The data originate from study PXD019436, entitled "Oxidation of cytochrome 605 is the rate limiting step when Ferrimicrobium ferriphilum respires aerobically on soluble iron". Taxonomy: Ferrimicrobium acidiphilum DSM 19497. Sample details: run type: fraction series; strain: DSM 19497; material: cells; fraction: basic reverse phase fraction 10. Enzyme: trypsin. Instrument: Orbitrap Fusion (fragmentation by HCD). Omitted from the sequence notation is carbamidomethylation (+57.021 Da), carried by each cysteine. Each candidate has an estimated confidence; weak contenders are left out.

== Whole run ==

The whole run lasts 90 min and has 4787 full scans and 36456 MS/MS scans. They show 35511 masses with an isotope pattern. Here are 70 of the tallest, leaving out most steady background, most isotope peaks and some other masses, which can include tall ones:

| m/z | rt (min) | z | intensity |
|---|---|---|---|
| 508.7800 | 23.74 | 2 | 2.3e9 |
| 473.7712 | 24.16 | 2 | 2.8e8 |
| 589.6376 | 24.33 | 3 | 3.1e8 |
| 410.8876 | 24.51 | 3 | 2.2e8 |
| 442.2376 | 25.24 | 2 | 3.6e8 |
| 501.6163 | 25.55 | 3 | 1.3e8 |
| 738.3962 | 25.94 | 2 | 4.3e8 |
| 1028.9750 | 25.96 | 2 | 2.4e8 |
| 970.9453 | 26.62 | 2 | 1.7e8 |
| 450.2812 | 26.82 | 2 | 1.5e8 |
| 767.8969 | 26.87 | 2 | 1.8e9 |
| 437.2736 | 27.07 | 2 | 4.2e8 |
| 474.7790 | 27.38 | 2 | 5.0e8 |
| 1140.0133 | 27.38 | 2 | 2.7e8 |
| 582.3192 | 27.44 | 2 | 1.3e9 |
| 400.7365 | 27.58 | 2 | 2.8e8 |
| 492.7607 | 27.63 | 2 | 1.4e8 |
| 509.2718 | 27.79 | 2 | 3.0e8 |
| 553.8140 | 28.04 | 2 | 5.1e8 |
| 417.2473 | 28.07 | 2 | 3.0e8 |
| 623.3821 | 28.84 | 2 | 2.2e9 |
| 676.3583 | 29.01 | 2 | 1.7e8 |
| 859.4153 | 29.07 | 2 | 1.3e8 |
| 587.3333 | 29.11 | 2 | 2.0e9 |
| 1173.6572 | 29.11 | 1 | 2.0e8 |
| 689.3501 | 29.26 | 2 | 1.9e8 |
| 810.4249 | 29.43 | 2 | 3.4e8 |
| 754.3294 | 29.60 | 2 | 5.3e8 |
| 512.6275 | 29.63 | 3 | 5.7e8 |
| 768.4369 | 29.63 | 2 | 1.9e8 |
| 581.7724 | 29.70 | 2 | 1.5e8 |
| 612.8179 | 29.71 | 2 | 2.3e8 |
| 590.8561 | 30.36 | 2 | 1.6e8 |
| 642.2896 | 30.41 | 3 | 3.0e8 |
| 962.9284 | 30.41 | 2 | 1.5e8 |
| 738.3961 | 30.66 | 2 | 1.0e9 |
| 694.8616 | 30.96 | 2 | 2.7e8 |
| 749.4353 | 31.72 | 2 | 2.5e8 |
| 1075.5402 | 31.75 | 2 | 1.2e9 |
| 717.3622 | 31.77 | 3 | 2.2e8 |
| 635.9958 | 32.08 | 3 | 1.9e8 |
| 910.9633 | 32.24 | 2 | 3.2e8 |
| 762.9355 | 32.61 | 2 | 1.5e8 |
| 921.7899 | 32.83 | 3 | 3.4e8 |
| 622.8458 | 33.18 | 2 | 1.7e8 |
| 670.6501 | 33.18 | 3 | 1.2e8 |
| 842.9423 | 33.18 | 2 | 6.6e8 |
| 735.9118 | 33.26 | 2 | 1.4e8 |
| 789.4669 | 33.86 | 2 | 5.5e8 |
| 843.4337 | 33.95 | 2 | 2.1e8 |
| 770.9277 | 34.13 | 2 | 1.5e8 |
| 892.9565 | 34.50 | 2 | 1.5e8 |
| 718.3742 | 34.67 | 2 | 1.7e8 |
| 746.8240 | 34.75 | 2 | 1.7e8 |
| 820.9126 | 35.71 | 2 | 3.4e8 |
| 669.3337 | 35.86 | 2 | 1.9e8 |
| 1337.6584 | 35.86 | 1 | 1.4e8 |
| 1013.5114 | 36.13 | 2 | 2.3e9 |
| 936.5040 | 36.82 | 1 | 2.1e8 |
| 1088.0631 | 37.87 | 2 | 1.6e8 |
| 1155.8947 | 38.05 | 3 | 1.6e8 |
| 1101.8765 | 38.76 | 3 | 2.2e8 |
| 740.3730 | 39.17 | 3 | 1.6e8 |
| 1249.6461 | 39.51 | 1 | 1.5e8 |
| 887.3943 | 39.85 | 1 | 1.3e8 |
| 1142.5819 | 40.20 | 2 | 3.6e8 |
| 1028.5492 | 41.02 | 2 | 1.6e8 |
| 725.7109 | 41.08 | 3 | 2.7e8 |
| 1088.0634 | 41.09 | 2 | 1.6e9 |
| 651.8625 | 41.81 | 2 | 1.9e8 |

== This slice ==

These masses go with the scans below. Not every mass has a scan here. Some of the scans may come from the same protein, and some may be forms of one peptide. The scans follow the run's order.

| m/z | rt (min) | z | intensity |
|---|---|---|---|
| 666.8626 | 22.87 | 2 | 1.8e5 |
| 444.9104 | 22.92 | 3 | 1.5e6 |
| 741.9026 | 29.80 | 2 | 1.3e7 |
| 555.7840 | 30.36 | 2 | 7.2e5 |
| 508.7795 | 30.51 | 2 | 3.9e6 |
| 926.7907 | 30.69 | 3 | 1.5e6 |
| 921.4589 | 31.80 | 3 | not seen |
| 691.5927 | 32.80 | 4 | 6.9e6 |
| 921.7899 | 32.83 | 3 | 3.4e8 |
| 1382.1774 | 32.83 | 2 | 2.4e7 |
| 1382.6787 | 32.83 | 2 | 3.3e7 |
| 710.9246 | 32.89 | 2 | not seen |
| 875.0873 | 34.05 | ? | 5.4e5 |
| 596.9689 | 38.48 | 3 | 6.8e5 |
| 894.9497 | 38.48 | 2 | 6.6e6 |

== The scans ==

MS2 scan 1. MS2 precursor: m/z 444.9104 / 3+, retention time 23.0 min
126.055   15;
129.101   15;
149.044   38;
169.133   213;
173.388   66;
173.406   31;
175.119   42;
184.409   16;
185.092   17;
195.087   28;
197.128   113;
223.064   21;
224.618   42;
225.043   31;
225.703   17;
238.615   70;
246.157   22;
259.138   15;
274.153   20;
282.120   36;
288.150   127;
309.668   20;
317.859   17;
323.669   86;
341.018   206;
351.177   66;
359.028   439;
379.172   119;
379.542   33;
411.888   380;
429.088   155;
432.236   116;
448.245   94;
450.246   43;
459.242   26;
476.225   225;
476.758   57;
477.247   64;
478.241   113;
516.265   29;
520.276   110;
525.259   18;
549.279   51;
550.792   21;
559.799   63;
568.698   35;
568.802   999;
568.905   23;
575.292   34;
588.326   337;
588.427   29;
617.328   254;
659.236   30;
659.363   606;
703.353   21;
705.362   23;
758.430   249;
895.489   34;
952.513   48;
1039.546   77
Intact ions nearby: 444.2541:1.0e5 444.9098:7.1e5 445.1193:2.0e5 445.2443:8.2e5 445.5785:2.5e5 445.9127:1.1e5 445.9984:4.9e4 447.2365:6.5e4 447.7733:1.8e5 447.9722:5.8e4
Assignment: VPPSGHVAGVWAR
Match confidence: 0.99
Lower-ranked matches: none close
Peak annotations: {"y(1) +R": 175.119, "y(2) +A": 246.157, "y(3) +W": 432.236, "y(5) +GV": 588.326, "y(6) +A": 659.363, "y(7) +V": 758.430, "y(8) +H": 895.489, "y(8)²⁺": 448.245, "y(9) +G": 952.513, "y(9)²⁺": 476.758, "y(10) +S": 1039.546, "y(10)²⁺": 520.276, "y(11)²⁺ +P": 568.802, "y(12)²⁺ +P": 617.328, "y(12)³⁺": 411.888, "b(2) +VP": 197.128, "b(6)": 575.292, "b(6)²⁺": 288.150, "y(11)-H2O²⁺": 559.799, "a(2)": 169.133, "internal-PS": 185.092, "internal-GH": 195.087, "internal-SGH": 282.120, "internal-PSGH": 379.172, "internal-PPSGH": 476.225, "internal-PSGHV": 478.241, "internal-PSGHVA": 549.279}

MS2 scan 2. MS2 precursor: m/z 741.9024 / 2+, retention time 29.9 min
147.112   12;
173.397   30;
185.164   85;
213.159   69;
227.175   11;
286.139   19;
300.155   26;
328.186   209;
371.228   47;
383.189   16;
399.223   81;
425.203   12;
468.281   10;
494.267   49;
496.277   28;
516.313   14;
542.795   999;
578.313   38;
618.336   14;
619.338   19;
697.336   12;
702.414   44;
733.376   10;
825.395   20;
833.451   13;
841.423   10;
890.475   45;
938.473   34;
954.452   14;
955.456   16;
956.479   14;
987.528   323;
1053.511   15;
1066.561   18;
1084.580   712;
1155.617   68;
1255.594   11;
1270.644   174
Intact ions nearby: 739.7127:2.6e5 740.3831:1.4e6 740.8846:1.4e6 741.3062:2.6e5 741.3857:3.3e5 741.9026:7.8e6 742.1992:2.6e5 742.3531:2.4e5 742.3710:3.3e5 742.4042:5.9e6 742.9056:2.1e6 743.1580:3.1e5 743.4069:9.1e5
Assignment: VLDAPPGMSVQQIK
Match confidence: 0.99
Lower-ranked matches: none close
Peak annotations: {"y(1) +K": 147.112, "y(4) +QQI": 516.313, "y(6) +SV": 702.414, "y(7) +M": 833.451, "y(8) +G": 890.475, "y(9) +P": 987.528, "y(9)²⁺": 494.267, "y(10) +P": 1084.580, "y(10)²⁺": 542.795, "y(11) +A": 1155.617, "y(11)²⁺": 578.313, "y(12) +D": 1270.644, "b(2) +VL": 213.159, "b(3) +D": 328.186, "b(4) +A": 399.223, "b(5) +P": 496.277, "y(3)-NH3": 371.228, "y(10)-H2O": 1066.561, "a(2)": 185.164, "a(5)": 468.281, "internal-LDA": 300.155}

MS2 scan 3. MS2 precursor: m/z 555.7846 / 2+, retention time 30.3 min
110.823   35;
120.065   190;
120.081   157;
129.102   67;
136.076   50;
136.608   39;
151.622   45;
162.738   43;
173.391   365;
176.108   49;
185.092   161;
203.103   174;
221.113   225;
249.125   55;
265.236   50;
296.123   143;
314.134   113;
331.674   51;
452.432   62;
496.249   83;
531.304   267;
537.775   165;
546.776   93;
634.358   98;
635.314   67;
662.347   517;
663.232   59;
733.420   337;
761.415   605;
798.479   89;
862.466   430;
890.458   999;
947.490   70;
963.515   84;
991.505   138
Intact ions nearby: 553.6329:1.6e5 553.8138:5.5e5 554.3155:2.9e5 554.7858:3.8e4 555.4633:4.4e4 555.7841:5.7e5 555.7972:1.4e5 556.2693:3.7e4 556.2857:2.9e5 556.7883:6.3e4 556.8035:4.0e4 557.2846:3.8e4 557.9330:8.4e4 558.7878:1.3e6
Assignment: RLFNMVETT
Match confidence: 0.99
Lower-ranked matches: none close
Peak annotations: {"y(1) +T": 120.065, "y(2) +T": 221.113, "b(4)": 531.304, "b(5) +M": 662.347, "b(5)²⁺": 331.674, "b(6) +V": 761.415, "b(7) +E": 890.458, "b(8) +T": 991.505, "b(8)²⁺": 496.249, "y(2)-H2O": 203.103, "a(6)": 733.420, "a(7)": 862.466, "a(8)": 963.515, "precursor-H2O²⁺": 546.776, "imm. F": 120.081}

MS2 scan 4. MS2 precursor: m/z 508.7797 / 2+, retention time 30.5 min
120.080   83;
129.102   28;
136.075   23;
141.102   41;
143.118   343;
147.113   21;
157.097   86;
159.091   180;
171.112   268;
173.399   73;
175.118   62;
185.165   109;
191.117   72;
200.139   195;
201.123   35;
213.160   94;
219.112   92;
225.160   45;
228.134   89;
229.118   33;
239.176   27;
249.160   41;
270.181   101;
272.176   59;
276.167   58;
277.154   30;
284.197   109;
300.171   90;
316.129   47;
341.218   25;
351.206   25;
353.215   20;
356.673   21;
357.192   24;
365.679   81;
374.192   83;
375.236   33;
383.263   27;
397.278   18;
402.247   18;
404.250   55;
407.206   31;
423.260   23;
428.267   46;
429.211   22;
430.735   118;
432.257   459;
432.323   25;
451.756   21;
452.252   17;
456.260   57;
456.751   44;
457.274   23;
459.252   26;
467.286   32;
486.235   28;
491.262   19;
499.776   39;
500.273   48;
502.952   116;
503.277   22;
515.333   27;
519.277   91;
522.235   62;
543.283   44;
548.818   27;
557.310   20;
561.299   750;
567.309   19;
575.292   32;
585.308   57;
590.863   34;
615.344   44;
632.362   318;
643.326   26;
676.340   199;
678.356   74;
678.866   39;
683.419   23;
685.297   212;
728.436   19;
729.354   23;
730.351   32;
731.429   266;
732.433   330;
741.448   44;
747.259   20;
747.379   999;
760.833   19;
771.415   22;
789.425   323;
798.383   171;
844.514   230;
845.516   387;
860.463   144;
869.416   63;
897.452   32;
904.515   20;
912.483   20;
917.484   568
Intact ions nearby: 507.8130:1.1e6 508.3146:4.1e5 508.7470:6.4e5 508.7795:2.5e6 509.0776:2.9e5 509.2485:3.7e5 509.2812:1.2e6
Assignment: VGLWEGVTR
Match confidence: 0.99
Lower-ranked matches: none close
Peak annotations: {"y(1) +R": 175.118, "y(2) +T": 276.167, "y(3) +V": 375.236, "y(4) +G": 432.257, "y(5) +E": 561.299, "y(6) +W": 747.379, "y(6)²⁺": 374.192, "y(7) +L": 860.463, "y(7)²⁺": 430.735, "y(8) +G": 917.484, "b(2) +VG": 157.097, "b(3) +L": 270.181, "b(4) +W": 456.260, "b(5) +E": 585.308, "y(5)-H2O": 543.283, "y(6)-NH3": 730.351, "y(6)-NH3²⁺": 365.679, "a(2)": 129.102, "a(4)": 428.267, "a(5)": 557.310, "precursor-H2O²⁺": 499.776, "internal-GL-CO": 143.118, "internal-GL": 171.112, "internal-VT": 201.123, "internal-LW-CO": 272.176, "internal-LW": 300.171, "internal-WE": 316.129, "internal-GLW": 357.192, "internal-LWE": 429.211, "internal-GLWE": 486.235, "imm. W": 159.091, "precursor-H2O²⁺ 13C": 500.273}

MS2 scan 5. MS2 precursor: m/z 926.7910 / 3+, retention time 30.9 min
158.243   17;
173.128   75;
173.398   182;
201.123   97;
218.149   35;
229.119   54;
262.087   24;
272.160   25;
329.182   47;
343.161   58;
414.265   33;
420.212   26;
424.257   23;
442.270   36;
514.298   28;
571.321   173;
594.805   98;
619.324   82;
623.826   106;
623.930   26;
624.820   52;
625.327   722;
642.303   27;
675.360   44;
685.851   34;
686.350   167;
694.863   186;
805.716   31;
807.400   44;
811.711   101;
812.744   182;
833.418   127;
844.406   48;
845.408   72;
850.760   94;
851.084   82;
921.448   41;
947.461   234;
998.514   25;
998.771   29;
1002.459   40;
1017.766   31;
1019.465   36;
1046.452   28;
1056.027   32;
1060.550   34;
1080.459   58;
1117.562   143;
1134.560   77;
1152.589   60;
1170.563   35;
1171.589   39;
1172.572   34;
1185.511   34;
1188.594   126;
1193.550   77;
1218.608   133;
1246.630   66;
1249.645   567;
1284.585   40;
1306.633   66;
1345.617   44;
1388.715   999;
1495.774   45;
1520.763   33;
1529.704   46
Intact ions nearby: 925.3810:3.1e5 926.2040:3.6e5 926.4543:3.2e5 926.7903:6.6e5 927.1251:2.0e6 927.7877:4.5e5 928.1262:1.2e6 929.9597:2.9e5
Assignment: VENPAGTNGQSEVFVPPSGHVAGVW(ox)AR
Match confidence: 0.35
Lower-ranked matches: none close
Peak annotations: {"y(6)": 675.360, "y(11)": 1152.589, "y(12) +P": 1249.645, "y(12)²⁺": 625.327, "y(14) +FV": 1495.774, "y(19)²⁺": 998.514, "y(22)²⁺ +GTN": 1134.560, "y(24)²⁺ +PA": 1218.608, "y(24)³⁺": 812.744, "y(25)³⁺ +N": 850.760, "b(2) +VE": 229.119, "b(3) +N": 343.161, "b(15)": 1529.704, "a(2)": 201.123}

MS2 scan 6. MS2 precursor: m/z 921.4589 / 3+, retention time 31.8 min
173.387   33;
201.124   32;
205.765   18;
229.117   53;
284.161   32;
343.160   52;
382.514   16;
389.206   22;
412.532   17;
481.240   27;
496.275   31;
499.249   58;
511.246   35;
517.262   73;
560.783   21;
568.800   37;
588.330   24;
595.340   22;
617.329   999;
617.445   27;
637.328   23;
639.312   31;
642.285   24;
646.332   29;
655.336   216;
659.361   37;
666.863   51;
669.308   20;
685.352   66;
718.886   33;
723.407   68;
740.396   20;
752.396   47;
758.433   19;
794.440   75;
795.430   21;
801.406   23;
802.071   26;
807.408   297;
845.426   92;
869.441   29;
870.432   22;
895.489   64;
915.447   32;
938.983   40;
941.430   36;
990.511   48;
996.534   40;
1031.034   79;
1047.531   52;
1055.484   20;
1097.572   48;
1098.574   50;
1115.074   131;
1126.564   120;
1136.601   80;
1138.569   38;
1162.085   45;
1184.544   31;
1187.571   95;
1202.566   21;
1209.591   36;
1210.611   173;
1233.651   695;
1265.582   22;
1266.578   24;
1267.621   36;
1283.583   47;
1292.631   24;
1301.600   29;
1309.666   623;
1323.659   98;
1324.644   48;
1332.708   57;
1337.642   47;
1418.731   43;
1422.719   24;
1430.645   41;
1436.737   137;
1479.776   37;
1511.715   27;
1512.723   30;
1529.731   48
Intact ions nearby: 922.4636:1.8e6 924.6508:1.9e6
Compared with scan 1, the neutral mass is about 1429.65 Da heavier. Recurring here: that scan's y(5), y(6), y(7), y(8), y(11)²⁺ and y(12)²⁺.
Assignment: VENPAGTNGQSEVFVPPSGHVAGVWAR
Match confidence: 0.99
Lower-ranked matches: none close
Peak annotations: {"y(5)": 588.330, "y(6) +A": 659.361, "y(7) +V": 758.433, "y(8) +H": 895.489, "y(11) +PSG": 1136.601, "y(11)²⁺": 568.800, "y(12) +P": 1233.651, "y(12)²⁺": 617.329, "y(13) +V": 1332.708, "y(13)²⁺": 666.863, "y(14) +F": 1479.776, "y(14)²⁺": 740.396, "y(19)²⁺": 990.511, "y(20)²⁺ +N": 1047.531, "y(22)²⁺ +GT": 1126.564, "y(23)²⁺ +A": 1162.085, "y(24)²⁺ +P": 1210.611, "y(24)³⁺": 807.408, "y(25)²⁺ +N": 1267.621, "y(25)³⁺": 845.426, "b(2) +VE": 229.117, "b(3) +N": 343.160, "b(5) +PA": 511.246, "b(7) +GT": 669.308, "b(11)": 1055.484, "b(13) +EV": 1283.583, "b(14) +F": 1430.645, "b(15) +V": 1529.731, "y(26)-NH3²⁺": 1323.659, "b(13)-H2O": 1265.582, "b(13)-NH3": 1266.578, "b(15)-H2O": 1511.715, "b(15)-NH3": 1512.723, "a(2)": 201.124, "precursor-H2O³⁺": 915.447}

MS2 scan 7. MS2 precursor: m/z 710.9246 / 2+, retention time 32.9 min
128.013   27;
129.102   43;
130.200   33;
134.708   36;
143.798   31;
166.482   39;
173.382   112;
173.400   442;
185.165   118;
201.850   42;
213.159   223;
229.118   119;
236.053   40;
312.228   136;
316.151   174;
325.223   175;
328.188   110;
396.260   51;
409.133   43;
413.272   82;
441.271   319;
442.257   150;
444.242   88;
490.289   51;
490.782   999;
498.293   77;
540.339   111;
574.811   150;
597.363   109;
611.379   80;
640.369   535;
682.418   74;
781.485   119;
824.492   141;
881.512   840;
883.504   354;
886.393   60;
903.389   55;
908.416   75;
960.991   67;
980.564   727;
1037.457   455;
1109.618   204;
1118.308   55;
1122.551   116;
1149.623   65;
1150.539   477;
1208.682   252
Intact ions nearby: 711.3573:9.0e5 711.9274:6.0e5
Assignment: LVVEVGIAPVKPAE
Match confidence: 0.99
Lower-ranked matches: none close
Peak annotations: {"y(3) +PAE": 316.151, "y(4) +K": 444.242, "y(6) +PV": 640.369, "y(8) +IA": 824.492, "y(9) +G": 881.512, "y(10) +V": 980.564, "y(11) +E": 1109.618, "y(12) +V": 1208.682, "b(2) +LV": 213.159, "b(3) +V": 312.228, "b(4) +E": 441.271, "b(5) +V": 540.339, "b(6) +G": 597.363, "b(8) +IA": 781.485, "a(2)": 185.165, "internal-VE": 229.118, "internal-PVK": 325.223, "internal-VVE": 328.188, "internal-APVK": 396.260}

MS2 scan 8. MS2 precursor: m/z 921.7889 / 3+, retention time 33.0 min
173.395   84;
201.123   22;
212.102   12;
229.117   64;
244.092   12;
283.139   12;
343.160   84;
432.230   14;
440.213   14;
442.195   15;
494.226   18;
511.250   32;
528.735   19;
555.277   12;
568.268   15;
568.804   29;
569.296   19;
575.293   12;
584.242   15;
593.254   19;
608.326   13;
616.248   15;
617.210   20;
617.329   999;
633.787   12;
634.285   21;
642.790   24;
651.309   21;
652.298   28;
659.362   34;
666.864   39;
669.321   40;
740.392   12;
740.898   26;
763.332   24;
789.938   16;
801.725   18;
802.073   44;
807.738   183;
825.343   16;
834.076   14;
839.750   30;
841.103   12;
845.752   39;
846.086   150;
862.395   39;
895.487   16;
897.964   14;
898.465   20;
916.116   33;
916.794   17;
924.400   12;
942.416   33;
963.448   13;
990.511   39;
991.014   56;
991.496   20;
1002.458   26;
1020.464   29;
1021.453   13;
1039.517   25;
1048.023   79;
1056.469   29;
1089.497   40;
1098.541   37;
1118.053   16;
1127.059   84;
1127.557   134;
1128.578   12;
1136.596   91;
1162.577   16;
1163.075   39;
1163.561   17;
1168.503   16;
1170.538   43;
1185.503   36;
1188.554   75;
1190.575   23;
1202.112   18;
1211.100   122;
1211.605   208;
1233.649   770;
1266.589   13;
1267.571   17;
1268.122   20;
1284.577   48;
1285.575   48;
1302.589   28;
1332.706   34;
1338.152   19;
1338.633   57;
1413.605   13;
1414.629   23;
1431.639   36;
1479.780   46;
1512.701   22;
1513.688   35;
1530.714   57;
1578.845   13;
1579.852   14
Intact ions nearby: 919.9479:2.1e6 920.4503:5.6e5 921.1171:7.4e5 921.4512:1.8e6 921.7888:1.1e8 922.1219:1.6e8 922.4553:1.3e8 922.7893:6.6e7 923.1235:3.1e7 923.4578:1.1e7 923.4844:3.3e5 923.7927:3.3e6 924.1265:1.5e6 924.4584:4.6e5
Against scan 6, this peptide measures about 0.99 Da heavier. The peaks in common include scan 6's y(11)²⁺, y(12), y(12)²⁺, y(13), y(13)²⁺, y(14), y(14)²⁺ and y(19)²⁺. Shifted by that mass, divided by the ion's charge: that scan's b(11) to 1056.469, b(13) to 1284.577, b(14) to 1431.639, b(15) to 1530.714, y(20)²⁺ to 1048.023.
Assignment: VENPAGTN(deam)GQSEVFVPPSGHVAGVWAR
Match confidence: 0.80
Lower-ranked matches: VENPAGTNGQ(deam)SEVFVPPSGHVAGVWAR (prob. 0.15)
The site of the modification is ambiguous.
Peak annotations, assuming the first: {"y(3) +WAR": 432.230, "y(6) +AGV": 659.362, "y(8) +HV": 895.487, "y(11) +PSG": 1136.596, "y(11)²⁺": 568.804, "y(12) +P": 1233.649, "y(12)²⁺": 617.329, "y(13) +V": 1332.706, "y(13)²⁺": 666.864, "y(14) +F": 1479.780, "y(14)²⁺": 740.392, "y(15) +V": 1578.845, "y(15)²⁺": 789.938, "y(17)²⁺ +SE": 897.964, "y(19)²⁺ +GQ": 990.511, "y(20)²⁺ +N(deam)": 1048.023, "y(21)²⁺ +T": 1098.541, "y(22)²⁺ +G": 1127.059, "y(23)²⁺ +A": 1162.577, "y(24)²⁺ +P": 1211.100, "y(24)³⁺": 807.738, "y(25)²⁺ +N": 1268.122, "y(25)³⁺": 845.752, "b(2) +VE": 229.117, "b(3) +N": 343.160, "b(4) +P": 440.213, "b(5) +A": 511.250, "b(6) +G": 568.268, "b(7) +T": 669.321, "b(11)": 1056.469, "b(12) +E": 1185.503, "b(13) +V": 1284.577, "b(14) +F": 1431.639, "b(15) +V": 1530.714, "y(12)-H2O²⁺": 608.326, "y(20)-NH3²⁺": 1039.517, "y(22)-H2O²⁺": 1118.053, "y(24)-H2O²⁺": 1202.112, "b(5)-NH3": 494.226, "b(7)-H2O": 651.309, "b(7)-NH3": 652.298, "b(14)-H2O": 1413.605, "b(14)-NH3": 1414.629, "b(15)-H2O": 1512.701, "b(15)-NH3": 1513.688, "a(2)": 201.123, "precursor-NH3³⁺": 916.116, "internal-NP": 212.102, "internal-EN": 244.092, "internal-NPA": 283.139, "internal-PAGTN(deam)": 442.195, "internal-PPSGHV": 575.293, "y(17)²⁺ 13C": 898.465, "y(19)²⁺ 13C": 991.014, "y(22)²⁺ 13C": 1127.557, "y(23)²⁺ 13C": 1163.075, "y(24)²⁺ 13C": 1211.605, "b(13) 13C": 1285.575, "y(15) 13C": 1579.852}

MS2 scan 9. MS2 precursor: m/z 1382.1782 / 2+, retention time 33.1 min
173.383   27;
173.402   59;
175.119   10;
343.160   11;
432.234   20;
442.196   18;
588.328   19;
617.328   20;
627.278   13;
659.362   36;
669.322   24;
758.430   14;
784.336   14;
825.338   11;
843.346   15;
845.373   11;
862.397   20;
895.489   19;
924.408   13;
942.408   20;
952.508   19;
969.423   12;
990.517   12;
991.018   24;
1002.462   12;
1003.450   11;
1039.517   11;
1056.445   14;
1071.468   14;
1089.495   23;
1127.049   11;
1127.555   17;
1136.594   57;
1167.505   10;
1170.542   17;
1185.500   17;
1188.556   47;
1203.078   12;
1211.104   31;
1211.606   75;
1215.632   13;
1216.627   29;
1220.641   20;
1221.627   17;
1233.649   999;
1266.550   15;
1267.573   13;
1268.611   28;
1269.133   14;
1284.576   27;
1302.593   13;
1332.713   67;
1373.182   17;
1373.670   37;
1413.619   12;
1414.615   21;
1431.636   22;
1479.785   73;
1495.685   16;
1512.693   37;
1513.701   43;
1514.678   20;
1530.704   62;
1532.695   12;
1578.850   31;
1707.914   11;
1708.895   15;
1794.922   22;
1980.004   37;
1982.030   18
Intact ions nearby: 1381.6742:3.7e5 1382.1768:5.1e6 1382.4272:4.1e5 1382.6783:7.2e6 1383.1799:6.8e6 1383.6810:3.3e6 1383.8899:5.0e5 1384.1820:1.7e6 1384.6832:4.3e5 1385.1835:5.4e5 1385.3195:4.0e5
Relative to scan 6, the neutral mass is about 0.99 Da heavier. Recurring here: that scan's y(6), y(7), y(8), y(11), y(12), y(13), y(14) and y(19)²⁺. Moved by the same mass, divided by the ion's charge: that scan's b(13) to 1284.576, b(14) to 1431.636, b(15) to 1530.704, y(22)²⁺ to 1127.049, y(24)²⁺ to 1211.104.
Assignment: VENPAGTN(deam)GQSEVFVPPSGHVAGVWAR
Match confidence: 0.98
Lower-ranked matches: none close
Peak annotations: {"y(1) +R": 175.119, "y(3) +WA": 432.234, "y(5) +GV": 588.328, "y(6) +A": 659.362, "y(7) +V": 758.430, "y(8) +H": 895.489, "y(9) +G": 952.508, "y(11) +PS": 1136.594, "y(12) +P": 1233.649, "y(13) +V": 1332.713, "y(14) +F": 1479.785, "y(15) +V": 1578.850, "y(16) +E": 1707.914, "y(17) +S": 1794.922, "y(19) +GQ": 1980.004, "y(19)²⁺": 990.517, "y(22)²⁺ +GTN(deam)": 1127.049, "y(24)²⁺ +PA": 1211.104, "b(3) +VEN": 343.160, "b(7)": 669.322, "b(8) +N(deam)": 784.336, "b(10) +GQ": 969.423, "b(11) +S": 1056.445, "b(12) +E": 1185.500, "b(13) +V": 1284.576, "b(14) +F": 1431.636, "b(15) +V": 1530.704, "y(12)-H2O": 1215.632, "y(12)-NH3": 1216.627, "y(20)-NH3²⁺": 1039.517, "b(13)-H2O": 1266.550, "b(14)-H2O": 1413.619, "b(14)-NH3": 1414.615, "b(15)-H2O": 1512.693, "precursor-H2O²⁺": 1373.182, "precursor-NH3²⁺": 1373.670, "y(19)²⁺ 13C": 991.018, "y(22)²⁺ 13C": 1127.555, "y(24)²⁺ 13C": 1211.606, "b(15)-H2O 13C": 1513.701}

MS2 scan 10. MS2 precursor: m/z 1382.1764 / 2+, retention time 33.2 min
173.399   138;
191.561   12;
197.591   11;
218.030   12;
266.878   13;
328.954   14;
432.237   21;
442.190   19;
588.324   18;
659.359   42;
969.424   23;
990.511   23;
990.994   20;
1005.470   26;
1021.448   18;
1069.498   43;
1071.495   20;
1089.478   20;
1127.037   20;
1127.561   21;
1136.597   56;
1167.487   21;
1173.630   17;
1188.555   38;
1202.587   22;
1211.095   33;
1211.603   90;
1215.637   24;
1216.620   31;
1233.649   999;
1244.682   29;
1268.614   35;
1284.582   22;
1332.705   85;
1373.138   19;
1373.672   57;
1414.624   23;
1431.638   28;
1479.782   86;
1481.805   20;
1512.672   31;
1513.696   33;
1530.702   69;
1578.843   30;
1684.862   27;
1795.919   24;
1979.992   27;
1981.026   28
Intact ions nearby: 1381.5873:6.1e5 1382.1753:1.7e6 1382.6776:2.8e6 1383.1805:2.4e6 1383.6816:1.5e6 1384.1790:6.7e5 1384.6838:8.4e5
The same precursor as scan 9 and at about the same time. Recurring here: scan 9's y(12), y(13), y(14), y(15), y(19), y(19)²⁺, y(22)²⁺ and y(24)²⁺.
Assignment: VENPAGTN(deam)GQSEVFVPPSGHVAGVWAR
Match confidence: 0.80
Lower-ranked matches: VENPAGTNGQ(deam)SEVFVPPSGHVAGVWAR (prob. 0.05)
The site of the modification is ambiguous.
Peak annotations, assuming the first: {"y(3) +WAR": 432.237, "y(5) +GV": 588.324, "y(6) +A": 659.359, "y(11)": 1136.597, "y(12) +P": 1233.649, "y(13) +V": 1332.705, "y(14) +F": 1479.782, "y(15) +V": 1578.843, "y(19)": 1979.992, "y(19)²⁺": 990.511, "y(22)²⁺ +GTN(deam)": 1127.037, "y(24)²⁺ +PA": 1211.095, "b(10)": 969.424, "b(13) +SEV": 1284.582, "b(14) +F": 1431.638, "b(15) +V": 1530.702, "y(12)-H2O": 1215.637, "y(12)-NH3": 1216.620, "y(24)-NH3²⁺": 1202.587, "b(12)-H2O": 1167.487, "b(14)-NH3": 1414.624, "b(15)-H2O": 1512.672, "b(15)-NH3": 1513.696, "precursor-NH3²⁺": 1373.672, "internal-PAGTN(deam)": 442.190, "y(24)²⁺ 13C": 1211.603}

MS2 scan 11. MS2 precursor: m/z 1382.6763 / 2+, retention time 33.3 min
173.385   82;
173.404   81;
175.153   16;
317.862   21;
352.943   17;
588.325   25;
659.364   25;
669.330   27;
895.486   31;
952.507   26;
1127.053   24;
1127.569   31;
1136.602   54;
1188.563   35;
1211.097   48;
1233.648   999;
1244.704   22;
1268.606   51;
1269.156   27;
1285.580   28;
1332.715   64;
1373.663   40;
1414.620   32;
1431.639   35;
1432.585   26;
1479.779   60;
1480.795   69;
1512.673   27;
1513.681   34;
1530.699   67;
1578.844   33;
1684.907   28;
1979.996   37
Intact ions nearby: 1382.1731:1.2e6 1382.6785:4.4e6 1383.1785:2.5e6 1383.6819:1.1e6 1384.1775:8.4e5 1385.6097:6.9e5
Assignment: VENPAGTN(deam)GQSEVFVPPSGHVAGVWAR isolated at M+1
Match confidence: 0.90
Lower-ranked matches: none close
Peak annotations: {"y(5)": 588.325, "y(6) +A": 659.364, "y(8) +HV": 895.486, "y(9) +G": 952.507, "y(11) +PS": 1136.602, "y(12) +P": 1233.648, "y(13) +V": 1332.715, "y(14) +F": 1479.779, "y(15) +V": 1578.844, "y(19)": 1979.996, "y(22)²⁺ +GTN(deam)": 1127.053, "y(24)²⁺ +PA": 1211.097, "b(14)": 1431.639, "b(15) +V": 1530.699, "b(14)-NH3": 1414.620, "b(15)-H2O": 1512.673, "b(15)-NH3": 1513.681, "precursor-NH3²⁺": 1373.663, "y(14) 13C": 1480.795}

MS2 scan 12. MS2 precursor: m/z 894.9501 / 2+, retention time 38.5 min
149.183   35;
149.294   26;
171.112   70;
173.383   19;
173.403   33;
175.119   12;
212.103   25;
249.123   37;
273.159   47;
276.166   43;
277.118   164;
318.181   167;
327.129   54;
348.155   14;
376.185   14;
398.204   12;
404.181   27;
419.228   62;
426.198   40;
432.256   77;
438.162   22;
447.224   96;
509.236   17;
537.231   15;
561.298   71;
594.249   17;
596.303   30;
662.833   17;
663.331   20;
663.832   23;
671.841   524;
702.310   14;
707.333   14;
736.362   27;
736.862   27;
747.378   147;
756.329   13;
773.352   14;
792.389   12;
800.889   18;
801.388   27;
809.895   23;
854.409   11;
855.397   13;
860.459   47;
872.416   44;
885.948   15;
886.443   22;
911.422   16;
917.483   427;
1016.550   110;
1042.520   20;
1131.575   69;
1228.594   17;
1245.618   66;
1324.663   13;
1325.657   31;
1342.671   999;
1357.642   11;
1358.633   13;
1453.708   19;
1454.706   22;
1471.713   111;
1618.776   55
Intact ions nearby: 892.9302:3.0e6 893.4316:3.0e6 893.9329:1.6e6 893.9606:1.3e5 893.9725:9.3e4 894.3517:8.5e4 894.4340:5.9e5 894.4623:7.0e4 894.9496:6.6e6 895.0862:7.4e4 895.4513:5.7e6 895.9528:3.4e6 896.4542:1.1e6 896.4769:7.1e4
Against scan 4, the neutral mass is about 772.34 Da heavier. The peaks in common include that scan's y(1), y(2), y(4), y(5), y(6), y(7) and y(8). Shifted by that mass: that scan's b(3) to 1042.520 (b(10) here), b(4) to 1228.594 (b(11) here), b(5) to 1357.642 (b(12) here).
Assignment: AVFEPNDVGLWEGVTR
Match confidence: 0.99
Lower-ranked matches: none close
Peak annotations: {"y(1) +R": 175.119, "y(2) +T": 276.166, "y(4) +GV": 432.256, "y(5) +E": 561.298, "y(6) +W": 747.378, "y(7) +L": 860.459, "y(8) +G": 917.483, "y(9) +V": 1016.550, "y(10) +D": 1131.575, "y(11) +N": 1245.618, "y(12) +P": 1342.671, "y(12)²⁺": 671.841, "y(13) +E": 1471.713, "y(13)²⁺": 736.362, "y(14) +F": 1618.776, "y(14)²⁺": 809.895, "b(2) +AV": 171.112, "b(3) +F": 318.181, "b(4) +E": 447.224, "b(7) +PND": 773.352, "b(8) +V": 872.416, "b(10) +GL": 1042.520, "b(11) +W": 1228.594, "b(12) +E": 1357.642, "y(12)-H2O": 1324.663, "y(12)-NH3": 1325.657, "y(12)-H2O²⁺": 662.833, "y(12)-NH3²⁺": 663.331, "y(13)-H2O": 1453.708, "y(14)-H2O²⁺": 800.889, "y(14)-NH3²⁺": 801.388, "b(8)-H2O": 854.409, "b(9)-H2O": 911.422, "a(4)": 419.228, "precursor-H2O²⁺": 885.948, "precursor-NH3²⁺": 886.443, "internal-PN": 212.103, "internal-FE-CO": 249.123, "internal-FE": 277.118, "internal-PND": 327.129, "internal-VFE": 376.185, "internal-PNDV": 426.198, "internal-PNDVGL": 596.303, "y(12)-NH3²⁺ 13C": 663.832, "y(13)²⁺ 13C": 736.862, "y(13)-H2O 13C": 1454.706}

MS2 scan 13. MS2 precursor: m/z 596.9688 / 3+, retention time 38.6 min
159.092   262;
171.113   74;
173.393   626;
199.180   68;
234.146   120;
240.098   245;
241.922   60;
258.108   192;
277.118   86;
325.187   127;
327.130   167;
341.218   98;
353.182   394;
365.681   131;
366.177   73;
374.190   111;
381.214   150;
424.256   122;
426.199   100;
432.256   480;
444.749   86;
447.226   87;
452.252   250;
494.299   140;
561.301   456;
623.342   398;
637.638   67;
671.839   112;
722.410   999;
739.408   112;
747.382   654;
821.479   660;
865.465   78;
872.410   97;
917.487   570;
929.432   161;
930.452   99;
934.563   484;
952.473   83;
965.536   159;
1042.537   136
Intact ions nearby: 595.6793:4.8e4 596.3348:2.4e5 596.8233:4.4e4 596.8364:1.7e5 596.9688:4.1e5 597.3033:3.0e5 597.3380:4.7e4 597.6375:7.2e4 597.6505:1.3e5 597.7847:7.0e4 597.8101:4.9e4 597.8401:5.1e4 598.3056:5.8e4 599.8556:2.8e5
The same neutral mass as scan 12, at another charge and at about the same time. The peaks in common include scan 12's b(4), b(8), b(10), y(4), y(5), y(6), y(8) and y(12)²⁺.
Assignment: AVFEPNDVGLWEGVTR
Match confidence: 0.90
Lower-ranked matches: none close
Peak annotations: {"y(4)": 432.256, "y(5) +E": 561.301, "y(6) +W": 747.382, "y(6)²⁺": 374.190, "y(8) +GL": 917.487, "y(12)²⁺": 671.839, "b(2) +AV": 171.113, "b(4) +FE": 447.226, "b(8)": 872.410, "b(9) +G": 929.432, "b(10) +L": 1042.537, "y(6)-NH3²⁺": 365.681, "internal-PND": 327.130, "internal-PNDV": 426.199, "imm. W": 159.092}

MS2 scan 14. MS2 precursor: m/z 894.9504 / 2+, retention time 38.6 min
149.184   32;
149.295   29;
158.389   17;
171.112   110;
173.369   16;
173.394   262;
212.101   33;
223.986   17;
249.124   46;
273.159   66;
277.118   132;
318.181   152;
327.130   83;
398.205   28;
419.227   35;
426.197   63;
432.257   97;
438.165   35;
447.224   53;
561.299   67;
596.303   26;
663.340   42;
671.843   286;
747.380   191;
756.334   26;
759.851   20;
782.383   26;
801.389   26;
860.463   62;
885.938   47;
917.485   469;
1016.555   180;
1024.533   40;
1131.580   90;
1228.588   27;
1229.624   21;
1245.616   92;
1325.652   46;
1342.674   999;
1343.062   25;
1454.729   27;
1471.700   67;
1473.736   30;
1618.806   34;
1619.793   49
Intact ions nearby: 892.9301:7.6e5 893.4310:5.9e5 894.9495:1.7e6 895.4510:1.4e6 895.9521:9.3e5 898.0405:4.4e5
Same precursor as scan 12 and at about the same time. Recurring here: that scan's y(6), y(7), y(8), y(9), y(10), y(11), y(12) and y(12)²⁺.
Assignment: AVFEPNDVGLWEGVTR
Match confidence: 0.99
Lower-ranked matches: none close
Peak annotations: {"y(4)": 432.257, "y(5) +E": 561.299, "y(6) +W": 747.380, "y(7) +L": 860.463, "y(8) +G": 917.485, "y(9) +V": 1016.555, "y(10) +D": 1131.580, "y(11) +N": 1245.616, "y(12) +P": 1342.674, "y(12)²⁺": 671.843, "b(2) +AV": 171.112, "b(3) +F": 318.181, "b(4) +E": 447.224, "b(11)": 1228.588, "y(12)-NH3": 1325.652, "y(14)-NH3²⁺": 801.389, "a(4)": 419.227, "precursor-H2O²⁺": 885.938, "internal-PN": 212.101, "internal-FE-CO": 249.124, "internal-FE": 277.118, "internal-PND": 327.130, "internal-PNDV": 426.197, "internal-PNDVGL": 596.303}

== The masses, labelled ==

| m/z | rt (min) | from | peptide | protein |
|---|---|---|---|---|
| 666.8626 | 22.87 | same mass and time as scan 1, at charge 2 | VPPSGHVAGVWAR | Phage tail sheath protein (A0A0D8FR14) |
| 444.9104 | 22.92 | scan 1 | VPPSGHVAGVWAR | Phage tail sheath protein (A0A0D8FR14) |
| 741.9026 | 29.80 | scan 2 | VLDAPPGMSVQQIK | Phage tail sheath protein (A0A0D8FR14) |
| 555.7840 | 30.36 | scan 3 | RLFNMVETT | Phage tail sheath protein (A0A0D8FR14) |
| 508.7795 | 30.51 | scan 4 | VGLWEGVTR | Phage tail sheath protein (A0A0D8FR14) |
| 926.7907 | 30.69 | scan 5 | VENPAGTNGQSEVFVPPSGHVAGVW(ox)AR (only a guess) | Phage tail sheath protein (A0A0D8FR14), if the peptide is right |
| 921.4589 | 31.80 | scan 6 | VENPAGTNGQSEVFVPPSGHVAGVWAR | Phage tail sheath protein (A0A0D8FR14) |
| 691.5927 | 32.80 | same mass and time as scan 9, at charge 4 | VENPAGTN(deam)GQSEVFVPPSGHVAGVWAR | Phage tail sheath protein (A0A0D8FR14) |
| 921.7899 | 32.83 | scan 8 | VENPAGTN(deam)GQSEVFVPPSGHVAGVWAR (site uncertain) | Phage tail sheath protein (A0A0D8FR14) |
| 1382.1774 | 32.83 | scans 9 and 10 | VENPAGTN(deam)GQSEVFVPPSGHVAGVWAR | Phage tail sheath protein (A0A0D8FR14) |
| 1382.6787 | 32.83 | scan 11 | VENPAGTN(deam)GQSEVFVPPSGHVAGVWAR isolated at M+1 | Phage tail sheath protein (A0A0D8FR14) |
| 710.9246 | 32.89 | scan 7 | LVVEVGIAPVKPAE | Phage tail sheath protein (A0A0D8FR14) |
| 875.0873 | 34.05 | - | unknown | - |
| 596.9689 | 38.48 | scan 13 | AVFEPNDVGLWEGVTR | Phage tail sheath protein (A0A0D8FR14) |
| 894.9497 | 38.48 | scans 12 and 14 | AVFEPNDVGLWEGVTR | Phage tail sheath protein (A0A0D8FR14) |

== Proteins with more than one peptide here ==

- Scans 1, 2, 3, 4, 6, 7, 8, 9, 10, 11, 12, 13 and 14: 7 peptides of Phage tail sheath protein (FEAC_28460, A0A0D8FR14). These scans cover residues 287-300, 323-349, 420-428, 436-451 and 494-507 of its 521 residues. Scan 5 may belong here too.